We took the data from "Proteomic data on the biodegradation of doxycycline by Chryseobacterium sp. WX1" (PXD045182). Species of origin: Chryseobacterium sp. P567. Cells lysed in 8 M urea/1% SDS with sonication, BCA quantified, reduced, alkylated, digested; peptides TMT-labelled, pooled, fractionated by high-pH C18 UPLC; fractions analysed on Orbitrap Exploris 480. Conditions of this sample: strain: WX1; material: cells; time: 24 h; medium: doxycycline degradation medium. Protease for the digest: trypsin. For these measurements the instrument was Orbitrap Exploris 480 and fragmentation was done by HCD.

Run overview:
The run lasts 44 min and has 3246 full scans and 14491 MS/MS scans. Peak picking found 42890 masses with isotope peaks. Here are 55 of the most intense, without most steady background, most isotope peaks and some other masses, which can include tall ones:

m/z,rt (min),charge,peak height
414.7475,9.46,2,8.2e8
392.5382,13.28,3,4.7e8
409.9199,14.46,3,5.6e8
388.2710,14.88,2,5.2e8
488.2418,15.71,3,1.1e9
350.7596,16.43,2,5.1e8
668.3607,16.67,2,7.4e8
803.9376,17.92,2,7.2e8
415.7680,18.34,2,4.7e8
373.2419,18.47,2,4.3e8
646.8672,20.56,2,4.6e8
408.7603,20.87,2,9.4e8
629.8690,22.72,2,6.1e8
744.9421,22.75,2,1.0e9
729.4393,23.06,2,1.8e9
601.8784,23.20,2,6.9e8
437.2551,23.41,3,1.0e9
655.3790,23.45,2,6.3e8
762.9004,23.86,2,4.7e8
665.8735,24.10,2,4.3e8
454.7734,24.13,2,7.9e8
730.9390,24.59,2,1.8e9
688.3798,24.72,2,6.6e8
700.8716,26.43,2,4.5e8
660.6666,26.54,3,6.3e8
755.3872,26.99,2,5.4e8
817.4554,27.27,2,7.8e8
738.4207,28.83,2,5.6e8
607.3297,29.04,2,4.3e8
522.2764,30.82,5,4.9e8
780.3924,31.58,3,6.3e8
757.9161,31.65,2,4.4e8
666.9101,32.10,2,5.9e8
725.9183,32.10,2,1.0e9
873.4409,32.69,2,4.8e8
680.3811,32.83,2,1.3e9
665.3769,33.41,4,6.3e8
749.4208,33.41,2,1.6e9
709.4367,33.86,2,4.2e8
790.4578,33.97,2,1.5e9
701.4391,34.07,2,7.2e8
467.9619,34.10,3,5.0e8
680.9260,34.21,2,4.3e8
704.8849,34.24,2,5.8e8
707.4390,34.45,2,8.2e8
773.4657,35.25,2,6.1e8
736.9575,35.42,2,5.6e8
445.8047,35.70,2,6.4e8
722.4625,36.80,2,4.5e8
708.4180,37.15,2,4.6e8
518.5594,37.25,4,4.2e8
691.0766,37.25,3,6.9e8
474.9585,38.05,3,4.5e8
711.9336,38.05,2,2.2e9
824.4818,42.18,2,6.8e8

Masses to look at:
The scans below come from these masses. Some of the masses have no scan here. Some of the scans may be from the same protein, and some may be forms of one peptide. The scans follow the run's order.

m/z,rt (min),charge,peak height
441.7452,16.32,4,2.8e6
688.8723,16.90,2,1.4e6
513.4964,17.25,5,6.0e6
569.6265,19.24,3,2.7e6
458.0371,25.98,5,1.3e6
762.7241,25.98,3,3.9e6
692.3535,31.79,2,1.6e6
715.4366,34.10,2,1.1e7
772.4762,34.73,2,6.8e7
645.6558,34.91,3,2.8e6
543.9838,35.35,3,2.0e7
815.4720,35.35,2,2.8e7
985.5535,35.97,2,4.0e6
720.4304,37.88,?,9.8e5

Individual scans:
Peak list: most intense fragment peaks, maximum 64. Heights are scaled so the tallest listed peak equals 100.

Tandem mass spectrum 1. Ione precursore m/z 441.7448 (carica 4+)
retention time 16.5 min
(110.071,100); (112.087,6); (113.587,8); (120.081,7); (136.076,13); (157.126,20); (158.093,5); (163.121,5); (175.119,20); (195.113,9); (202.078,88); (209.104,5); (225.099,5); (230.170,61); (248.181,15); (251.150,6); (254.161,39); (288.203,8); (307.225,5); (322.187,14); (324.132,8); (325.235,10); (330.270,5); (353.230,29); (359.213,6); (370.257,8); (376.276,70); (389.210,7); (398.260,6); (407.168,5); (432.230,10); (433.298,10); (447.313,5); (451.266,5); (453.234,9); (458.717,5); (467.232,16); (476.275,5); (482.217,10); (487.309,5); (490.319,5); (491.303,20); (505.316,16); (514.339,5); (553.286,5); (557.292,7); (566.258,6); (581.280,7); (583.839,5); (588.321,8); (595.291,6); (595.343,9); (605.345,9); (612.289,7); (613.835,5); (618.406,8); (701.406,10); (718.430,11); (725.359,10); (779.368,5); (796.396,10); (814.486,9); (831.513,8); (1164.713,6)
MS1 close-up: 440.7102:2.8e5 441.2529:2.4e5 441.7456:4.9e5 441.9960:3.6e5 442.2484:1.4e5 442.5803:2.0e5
Suggested sequence: RPVQEDAHLINDK[TMT6plex], probability 0.99
Assigned peaks:
110.071  immonium H
376.276  y1
230.170  intact tag
254.161  b2
353.230  b3
491.303  y2
467.232  b8++
322.187  AHL internal
718.430  y4
325.235  a3
725.359  b6
796.396  b7
701.406  y4-NH3
814.486  y5-NH3
605.345  y3
324.132  DAH internal
588.321  y3-NH3
831.513  y5
112.087  immonium R-NH3
251.150  HL internal
458.717  b8-NH3++
476.275  y6-NH3++
209.104  AH internal
779.368  b7-NH3

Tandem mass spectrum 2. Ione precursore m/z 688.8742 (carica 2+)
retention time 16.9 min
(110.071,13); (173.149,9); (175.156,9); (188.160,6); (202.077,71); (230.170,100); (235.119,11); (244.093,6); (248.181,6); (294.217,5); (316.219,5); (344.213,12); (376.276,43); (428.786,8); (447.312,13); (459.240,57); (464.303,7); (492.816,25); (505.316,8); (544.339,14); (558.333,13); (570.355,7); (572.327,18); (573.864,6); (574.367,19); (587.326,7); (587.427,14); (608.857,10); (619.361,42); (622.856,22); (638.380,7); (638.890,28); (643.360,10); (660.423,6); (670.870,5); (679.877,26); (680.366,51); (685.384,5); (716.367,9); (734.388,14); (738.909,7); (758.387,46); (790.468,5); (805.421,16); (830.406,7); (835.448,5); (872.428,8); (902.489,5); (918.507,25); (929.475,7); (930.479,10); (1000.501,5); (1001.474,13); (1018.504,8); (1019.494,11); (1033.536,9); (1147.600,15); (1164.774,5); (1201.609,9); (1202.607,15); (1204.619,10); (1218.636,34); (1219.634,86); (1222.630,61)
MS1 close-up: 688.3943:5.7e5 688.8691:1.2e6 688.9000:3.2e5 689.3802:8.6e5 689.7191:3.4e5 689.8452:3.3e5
Suggested sequence: [TMT6plex]-NDLADNEK[TMT6plex], probability 0.99
Assigned peaks:
230.170  intact tag
459.240  b2
680.366  precursor-NH3++
758.387  b5
376.276  y1
619.361  y3
918.507  y6
572.327  b3
805.421  y5
734.388  y4
1001.474  b7
344.213  b1
643.360  b4
1033.536  y7
872.428  b6
505.316  y2
316.219  a1

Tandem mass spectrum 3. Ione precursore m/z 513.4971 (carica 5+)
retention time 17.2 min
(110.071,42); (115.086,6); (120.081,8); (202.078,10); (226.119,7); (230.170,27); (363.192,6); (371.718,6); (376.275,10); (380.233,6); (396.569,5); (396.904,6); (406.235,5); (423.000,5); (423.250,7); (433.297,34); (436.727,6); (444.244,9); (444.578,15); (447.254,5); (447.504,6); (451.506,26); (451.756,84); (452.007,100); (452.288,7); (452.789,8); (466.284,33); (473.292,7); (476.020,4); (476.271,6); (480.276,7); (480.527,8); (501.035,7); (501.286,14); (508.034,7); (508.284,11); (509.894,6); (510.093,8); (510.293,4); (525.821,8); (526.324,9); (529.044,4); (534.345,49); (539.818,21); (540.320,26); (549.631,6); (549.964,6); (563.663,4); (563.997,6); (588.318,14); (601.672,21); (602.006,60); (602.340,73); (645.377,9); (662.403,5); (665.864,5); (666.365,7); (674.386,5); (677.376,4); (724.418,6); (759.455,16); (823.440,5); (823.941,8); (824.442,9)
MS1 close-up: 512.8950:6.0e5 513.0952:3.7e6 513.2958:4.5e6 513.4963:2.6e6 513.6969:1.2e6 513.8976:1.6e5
Suggested sequence: [TMT6plex]-K[TMT6plex]QSEFHDK[TMT6plex]DPQTGK[TMT6plex] picked at isotope +2, probability 0.99
Assigned peaks:
602.340  b9+++ 13C2
602.006  b9+++ 13C
534.345  y3
110.071  immonium H
433.297  y2
466.284  b4++
230.170  intact tag
540.320  b5++ 13C
539.818  b5++
601.672  b9+++
759.455  y5
444.578  b7+++ 13C
588.318  DK[TMT6plex]D internal
376.275  y1
645.377  y4-NH3
444.244  b7+++
120.081  immonium F
666.365  b7++ 13C
371.718  y5-NH3++
380.233  y5++
665.864  b7++
662.403  y4

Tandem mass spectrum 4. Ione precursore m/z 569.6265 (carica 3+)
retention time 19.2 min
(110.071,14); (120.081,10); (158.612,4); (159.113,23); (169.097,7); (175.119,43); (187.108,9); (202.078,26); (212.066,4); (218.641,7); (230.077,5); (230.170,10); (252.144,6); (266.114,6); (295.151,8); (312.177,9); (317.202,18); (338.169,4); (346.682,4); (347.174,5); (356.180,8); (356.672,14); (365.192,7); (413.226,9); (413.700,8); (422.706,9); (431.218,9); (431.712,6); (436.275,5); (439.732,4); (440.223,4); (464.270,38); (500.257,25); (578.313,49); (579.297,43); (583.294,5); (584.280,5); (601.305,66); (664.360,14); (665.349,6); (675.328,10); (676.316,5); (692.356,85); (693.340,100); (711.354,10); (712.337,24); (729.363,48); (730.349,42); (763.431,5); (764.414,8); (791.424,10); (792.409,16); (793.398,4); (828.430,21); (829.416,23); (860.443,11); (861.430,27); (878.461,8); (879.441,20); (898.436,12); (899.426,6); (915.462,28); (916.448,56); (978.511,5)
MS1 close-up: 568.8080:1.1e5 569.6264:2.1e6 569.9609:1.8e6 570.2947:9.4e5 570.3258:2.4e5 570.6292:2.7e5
Suggested sequence: [TMT6plex]-SFN[Deamidated]NVSVQTSTHR, probability 0.50 or [TMT6plex]-SFNN[Deamidated]VSVQTSTHR, probability 0.45
Assigned peaks under the best match:
693.340  b4
601.305  y5
729.363  y6
175.119  y1
579.297  b3
464.270  b2
915.462  y8
861.430  b6-H2O
500.257  y4
712.337  y6-NH3
159.113  VS-CO internal
828.430  y7
879.441  b6
317.202  b1
792.409  b5
110.071  immonium H
356.672  y6-NH3++
898.436  y8-NH3
230.170  intact tag
120.081  immonium F
675.328  b4-H2O
711.354  y6-H2O
312.177  y2
413.226  y3
187.108  VS internal
764.414  a5
295.151  y2-NH3
356.180  y6-H2O++
169.097  VS-H2O internal
665.349  a4
230.077  N[Deamidated]N internal
584.280  y5-NH3
978.511  b7
436.275  a2
583.294  y5-H2O
676.316  b4-NH3

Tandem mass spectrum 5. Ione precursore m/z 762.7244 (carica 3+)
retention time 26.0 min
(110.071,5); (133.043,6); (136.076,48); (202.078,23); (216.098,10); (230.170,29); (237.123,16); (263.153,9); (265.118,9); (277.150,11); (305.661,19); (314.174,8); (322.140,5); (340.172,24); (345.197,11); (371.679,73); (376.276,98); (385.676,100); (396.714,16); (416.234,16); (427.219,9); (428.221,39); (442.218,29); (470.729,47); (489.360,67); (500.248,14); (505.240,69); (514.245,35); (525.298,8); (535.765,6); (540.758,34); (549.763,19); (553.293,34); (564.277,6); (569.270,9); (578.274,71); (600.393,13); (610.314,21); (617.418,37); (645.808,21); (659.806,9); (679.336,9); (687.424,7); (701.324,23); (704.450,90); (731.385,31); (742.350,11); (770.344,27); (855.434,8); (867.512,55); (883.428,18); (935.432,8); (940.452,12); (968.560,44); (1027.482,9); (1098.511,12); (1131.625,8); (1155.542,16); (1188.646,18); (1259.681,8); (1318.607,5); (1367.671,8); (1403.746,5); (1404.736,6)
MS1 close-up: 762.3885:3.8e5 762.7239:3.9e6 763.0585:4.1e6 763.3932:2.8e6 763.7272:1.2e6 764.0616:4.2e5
Suggested sequence: [TMT6plex]-DAHGC[Carbamidomethyl]IGSAGYTYSQIK[TMT6plex], probability 0.99
Assigned peaks:
385.676  b5++
376.276  y1
704.450  y4
578.274  b10++
505.240  b8-H2O++
489.360  y2
867.512  y5
136.076  immonium Y
470.729  b7++
968.560  y6
617.418  y3
514.245  b8++
540.758  b9-H2O++
553.293  b3
230.170  intact tag
442.218  b6++
770.344  b5
701.324  b12-H2O++
610.314  b4
549.763  b9++
305.661  b4++
883.428  b6
1188.646  y8
416.234  b2
237.123  YT-CO internal
1155.542  b10
600.393  y3-NH3
1098.511  b9
940.452  b7
277.150  b3++
345.197  b1
742.350  a5
216.098  SQ internal
265.118  YT internal
659.806  b11++
1027.482  b8
569.270  b10-H2O++
855.434  a6
525.298  a3
1259.681  y9
1131.625  y7
687.424  y4-NH3
133.043  immonium C(cam)
1403.746  y11
1318.607  b11
110.071  immonium H
322.140  GYT internal

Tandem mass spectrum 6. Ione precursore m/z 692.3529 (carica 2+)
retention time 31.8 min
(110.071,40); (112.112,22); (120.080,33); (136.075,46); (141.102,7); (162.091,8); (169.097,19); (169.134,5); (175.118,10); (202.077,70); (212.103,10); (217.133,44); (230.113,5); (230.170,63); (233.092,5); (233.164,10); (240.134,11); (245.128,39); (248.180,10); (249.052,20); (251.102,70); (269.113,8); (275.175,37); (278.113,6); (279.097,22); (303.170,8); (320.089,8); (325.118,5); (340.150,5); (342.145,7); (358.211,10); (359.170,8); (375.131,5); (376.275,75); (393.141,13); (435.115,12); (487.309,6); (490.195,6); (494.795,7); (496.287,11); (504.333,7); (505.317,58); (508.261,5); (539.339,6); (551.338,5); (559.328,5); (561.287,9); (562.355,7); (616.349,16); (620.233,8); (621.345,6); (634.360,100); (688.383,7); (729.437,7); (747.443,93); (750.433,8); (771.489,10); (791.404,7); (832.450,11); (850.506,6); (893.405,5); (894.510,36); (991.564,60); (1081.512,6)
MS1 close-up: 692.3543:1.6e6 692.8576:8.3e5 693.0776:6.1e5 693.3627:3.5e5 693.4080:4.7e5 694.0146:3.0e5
Suggested sequence: DYNPFLEEK[TMT6plex], probability 0.99
Assigned peaks:
634.360  y3
747.443  y4
376.275  y1
251.102  a2
230.170  intact tag
991.564  y6
505.317  y2
136.075  immonium Y
217.133  PF-CO internal
245.128  PF internal
894.510  y5
120.080  immonium F
279.097  b2
616.349  y3-H2O
393.141  b3
496.287  y6++
212.103  NP internal
358.211  PFL internal
359.170  NPF internal
620.233  b5-NH3
729.437  y4-H2O
490.195  b4
278.113  YN internal
487.309  y2-H2O
375.131  b3-H2O

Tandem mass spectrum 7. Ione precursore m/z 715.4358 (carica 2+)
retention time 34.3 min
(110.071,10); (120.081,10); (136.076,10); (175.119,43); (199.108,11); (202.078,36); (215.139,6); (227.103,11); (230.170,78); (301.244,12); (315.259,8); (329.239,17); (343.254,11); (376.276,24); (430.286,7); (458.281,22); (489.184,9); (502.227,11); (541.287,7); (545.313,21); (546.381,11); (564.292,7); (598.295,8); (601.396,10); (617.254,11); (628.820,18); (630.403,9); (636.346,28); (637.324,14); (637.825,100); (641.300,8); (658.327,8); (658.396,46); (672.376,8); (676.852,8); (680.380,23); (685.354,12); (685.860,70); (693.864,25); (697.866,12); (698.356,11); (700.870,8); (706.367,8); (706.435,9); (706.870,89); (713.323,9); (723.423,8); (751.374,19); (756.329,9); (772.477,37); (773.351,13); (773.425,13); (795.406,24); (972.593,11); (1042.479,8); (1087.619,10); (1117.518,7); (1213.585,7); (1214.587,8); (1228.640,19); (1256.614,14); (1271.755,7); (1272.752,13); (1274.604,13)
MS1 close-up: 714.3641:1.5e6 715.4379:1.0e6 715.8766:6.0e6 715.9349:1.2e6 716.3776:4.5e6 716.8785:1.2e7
Suggested sequence: [TMT6plex]-IDSLPEGLK[TMT6plex], probability 0.99
Assigned peaks:
230.170  intact tag
658.396  b4
772.477  y5
376.276  y1
458.281  b2
545.313  b3
972.593  y7
546.381  y3
343.254  b1
1087.619  y8
630.403  a4
706.435  precursor-H2O++
315.259  a1
430.286  a2

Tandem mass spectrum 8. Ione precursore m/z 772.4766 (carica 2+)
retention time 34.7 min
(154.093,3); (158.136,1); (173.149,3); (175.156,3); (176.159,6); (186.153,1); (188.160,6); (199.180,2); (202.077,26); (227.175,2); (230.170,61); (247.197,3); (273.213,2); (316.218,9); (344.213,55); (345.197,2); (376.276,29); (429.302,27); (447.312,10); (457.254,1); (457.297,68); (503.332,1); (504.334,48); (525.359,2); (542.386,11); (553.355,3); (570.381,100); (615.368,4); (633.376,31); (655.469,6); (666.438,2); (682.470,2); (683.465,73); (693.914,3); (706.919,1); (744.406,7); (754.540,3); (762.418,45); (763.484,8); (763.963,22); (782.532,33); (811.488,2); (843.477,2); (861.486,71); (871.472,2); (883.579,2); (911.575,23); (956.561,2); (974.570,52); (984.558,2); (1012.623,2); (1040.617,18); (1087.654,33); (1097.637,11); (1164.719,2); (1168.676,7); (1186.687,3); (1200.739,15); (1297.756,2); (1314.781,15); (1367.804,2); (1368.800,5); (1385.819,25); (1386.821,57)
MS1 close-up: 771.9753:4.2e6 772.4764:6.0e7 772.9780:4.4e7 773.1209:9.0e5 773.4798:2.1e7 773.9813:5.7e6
Suggested sequence: [TMT6plex]-NLLIVEEGAK[TMT6plex], probability 0.99
Assigned peaks:
570.381  b3
683.465  b4
861.486  y6
457.297  b2
230.170  intact tag
344.213  b1
974.570  y7
504.334  y3
762.418  y5
1087.654  y8
782.532  b5
633.376  y4
376.276  y1
429.302  a2
911.575  b6
763.963  precursor-NH3++
1040.617  b7
1200.739  y9
1097.637  b8
542.386  a3
447.312  y2
316.218  a1
1168.676  b9
744.406  y5-H2O
655.469  a4
615.368  y4-H2O
754.540  a5
553.355  b3-NH3
883.579  a6
1012.623  a7
666.438  b4-NH3
843.477  y6-H2O
956.561  y7-H2O
227.175  LL internal
199.180  LL-CO internal

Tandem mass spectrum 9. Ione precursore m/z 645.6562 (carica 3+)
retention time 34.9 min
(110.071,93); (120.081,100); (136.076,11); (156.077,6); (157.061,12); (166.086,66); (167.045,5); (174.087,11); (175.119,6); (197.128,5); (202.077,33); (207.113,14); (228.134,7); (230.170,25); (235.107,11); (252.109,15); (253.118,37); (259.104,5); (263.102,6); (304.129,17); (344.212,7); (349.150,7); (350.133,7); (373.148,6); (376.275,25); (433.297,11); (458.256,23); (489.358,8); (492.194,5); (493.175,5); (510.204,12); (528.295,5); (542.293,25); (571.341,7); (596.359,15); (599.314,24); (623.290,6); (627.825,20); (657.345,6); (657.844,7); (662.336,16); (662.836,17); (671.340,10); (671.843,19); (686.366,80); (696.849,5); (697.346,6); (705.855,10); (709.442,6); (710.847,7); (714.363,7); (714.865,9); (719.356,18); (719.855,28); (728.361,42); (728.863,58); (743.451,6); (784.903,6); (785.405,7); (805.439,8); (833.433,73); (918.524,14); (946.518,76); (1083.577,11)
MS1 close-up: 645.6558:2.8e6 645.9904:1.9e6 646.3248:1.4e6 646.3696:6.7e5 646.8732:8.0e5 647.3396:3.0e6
Suggested sequence: [TMT6plex]-NNLDFIHNGSNINSF, probability 0.99
Assigned peaks:
120.081  immonium F
110.071  immonium H
686.366  b4
946.518  b6
833.433  b5
166.086  y1
728.863  b11++ 13C
728.361  b11++
253.118  y2
719.855  b11-NH3++
542.293  b7++
230.170  intact tag
599.314  b8++
458.256  b2
627.825  b9++
719.356  b11-H2O++
662.836  b10-H2O++ 13C
662.336  b10-H2O++
252.109  HN internal
918.524  a6
1083.577  b7
235.107  y2-H2O
671.340  b10++
805.439  a5
571.341  b3
785.405  b12++ 13C
344.212  b1
349.150  y3-H2O
228.134  NL internal
350.133  y3-NH3
784.903  b12++
373.148  NGSN internal
263.102  DF internal
259.104  NGS internal

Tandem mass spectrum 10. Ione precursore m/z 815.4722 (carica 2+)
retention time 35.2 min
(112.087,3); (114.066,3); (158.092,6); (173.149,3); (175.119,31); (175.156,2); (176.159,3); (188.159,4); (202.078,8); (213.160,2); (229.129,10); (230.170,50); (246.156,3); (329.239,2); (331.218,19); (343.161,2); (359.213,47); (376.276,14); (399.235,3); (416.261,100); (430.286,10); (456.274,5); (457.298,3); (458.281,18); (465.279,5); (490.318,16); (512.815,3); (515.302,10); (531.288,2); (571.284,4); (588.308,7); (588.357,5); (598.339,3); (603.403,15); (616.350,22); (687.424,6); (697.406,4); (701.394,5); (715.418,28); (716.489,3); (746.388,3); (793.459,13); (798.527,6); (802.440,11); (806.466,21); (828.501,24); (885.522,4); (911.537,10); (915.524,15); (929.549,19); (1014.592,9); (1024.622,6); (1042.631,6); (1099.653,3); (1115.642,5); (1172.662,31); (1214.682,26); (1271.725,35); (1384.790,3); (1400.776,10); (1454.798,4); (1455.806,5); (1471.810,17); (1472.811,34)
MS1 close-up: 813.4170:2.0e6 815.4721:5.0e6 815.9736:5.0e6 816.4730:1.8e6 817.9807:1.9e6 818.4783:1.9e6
Suggested sequence: [TMT6plex]-EVGTVLTIGDGIAR, probability 0.99
Assigned peaks:
416.261  y4
230.170  intact tag
359.213  b1
1172.662  y12
175.119  y1
715.418  b5
1214.682  b10
828.501  b6
616.350  b4
806.466  precursor-H2O++
331.218  a1
929.549  b7
458.281  b2
915.524  y9
802.440  y8
911.537  b7-H2O
515.302  b3
229.129  y2-NH3
430.286  a2
1014.592  y10
588.308  y6
1024.622  b8-H2O
687.424  a5
158.092  y1-NH3
1042.631  b8
1115.642  y11
701.394  y7
588.357  a4
697.406  b5-H2O
571.284  y6-NH3
598.339  b4-H2O
1384.790  b12
1099.653  b9
246.156  y2
399.235  y4-NH3
112.087  immonium R-NH3
213.160  VL internal
531.288  y5
343.161  IGDG internal

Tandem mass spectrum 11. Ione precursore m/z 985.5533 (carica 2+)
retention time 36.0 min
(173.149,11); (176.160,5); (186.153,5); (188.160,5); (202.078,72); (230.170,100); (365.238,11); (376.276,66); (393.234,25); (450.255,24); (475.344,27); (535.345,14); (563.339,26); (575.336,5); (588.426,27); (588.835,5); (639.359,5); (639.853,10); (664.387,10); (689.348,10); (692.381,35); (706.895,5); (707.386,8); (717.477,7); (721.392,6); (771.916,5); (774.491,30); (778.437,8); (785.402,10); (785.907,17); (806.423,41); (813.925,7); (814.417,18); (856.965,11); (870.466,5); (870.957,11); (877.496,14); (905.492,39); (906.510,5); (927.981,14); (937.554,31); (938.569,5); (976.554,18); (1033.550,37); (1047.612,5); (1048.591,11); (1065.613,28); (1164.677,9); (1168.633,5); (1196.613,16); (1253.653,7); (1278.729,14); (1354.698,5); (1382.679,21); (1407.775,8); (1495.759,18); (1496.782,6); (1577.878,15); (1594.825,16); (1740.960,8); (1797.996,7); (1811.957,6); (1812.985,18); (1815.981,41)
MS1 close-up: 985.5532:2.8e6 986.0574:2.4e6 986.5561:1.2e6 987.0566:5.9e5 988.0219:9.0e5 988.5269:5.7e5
Suggested sequence: [TMT6plex]-YGLENVQYGELVK[TMT6plex], probability 0.99
Assigned peaks:
230.170  intact tag
376.276  y1
806.423  b5
905.492  b6
1033.550  b7
692.381  b4
937.554  y6
774.491  y5
1065.613  y7
475.344  y2
588.426  y3
563.339  b3
393.234  b1
450.255  b2
1382.679  b10
976.554  precursor-H2O++
1495.759  b11
1594.825  b12
1196.613  b8
1577.878  y12
535.345  a3
1278.729  y9
877.496  a6
1048.591  y7-NH3
365.238  a1
664.387  a4
1164.677  y8
1407.775  y10
717.477  y4
1047.612  y7-H2O

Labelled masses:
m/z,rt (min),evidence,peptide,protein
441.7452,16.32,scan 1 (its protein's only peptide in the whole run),RPVQEDAHLINDK[TMT6plex],infC (rests on one peptide)
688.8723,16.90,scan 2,[TMT6plex]-NDLADNEK[TMT6plex],SIMPL domain-containing protein (A0AAD0YX72)
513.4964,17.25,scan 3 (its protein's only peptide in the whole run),[TMT6plex]-K[TMT6plex]QSEFHDK[TMT6plex]DPQTGK[TMT6plex] picked at isotope +2,a variant or close relative of Gliding motility protein GldM (A0AAD0Z2L6) (rests on one peptide)
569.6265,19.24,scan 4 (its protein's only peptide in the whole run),[TMT6plex]-SFN[Deamidated]NVSVQTSTHR (site uncertain),Uncharacterized protein (A0A411DP17) (rests on one peptide)
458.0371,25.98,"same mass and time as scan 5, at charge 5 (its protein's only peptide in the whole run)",[TMT6plex]-DAHGC[Carbamidomethyl]IGSAGYTYSQIK[TMT6plex],Uncharacterized protein (A0A411DIV3) (rests on one peptide)
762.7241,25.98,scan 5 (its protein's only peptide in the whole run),[TMT6plex]-DAHGC[Carbamidomethyl]IGSAGYTYSQIK[TMT6plex],Uncharacterized protein (A0A411DIV3) (rests on one peptide)
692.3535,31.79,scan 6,DYNPFLEEK[TMT6plex],mutL
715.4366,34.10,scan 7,[TMT6plex]-IDSLPEGLK[TMT6plex],mutL
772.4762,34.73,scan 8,[TMT6plex]-NLLIVEEGAK[TMT6plex],sufD
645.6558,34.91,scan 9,[TMT6plex]-NNLDFIHNGSNINSF,sufD
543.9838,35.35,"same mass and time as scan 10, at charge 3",[TMT6plex]-EVGTVLTIGDGIAR,atpA
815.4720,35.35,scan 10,[TMT6plex]-EVGTVLTIGDGIAR,atpA
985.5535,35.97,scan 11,[TMT6plex]-YGLENVQYGELVK[TMT6plex],atpA
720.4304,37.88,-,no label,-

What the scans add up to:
- Scans 6 and 7: 2 peptides of DNA mismatch repair protein MutL (mutL, A0A411DSD6, Chryseobacterium indologenes). These scans cover residues 375-383 and 507-515 of its 598 residues.
- Scans 8 and 9: 2 peptides of Fe-S cluster assembly protein SufD (sufD, A0A411DU65, Chryseobacterium indologenes). These scans cover residues 184-193 and 266-280 of its 435 residues.
- Scans 10 and 11: 2 peptides of ATP synthase subunit alpha (atpA, A0A411DI82, Chryseobacterium indologenes). These scans cover residues 28-41 and 43-55 of its 525 residues.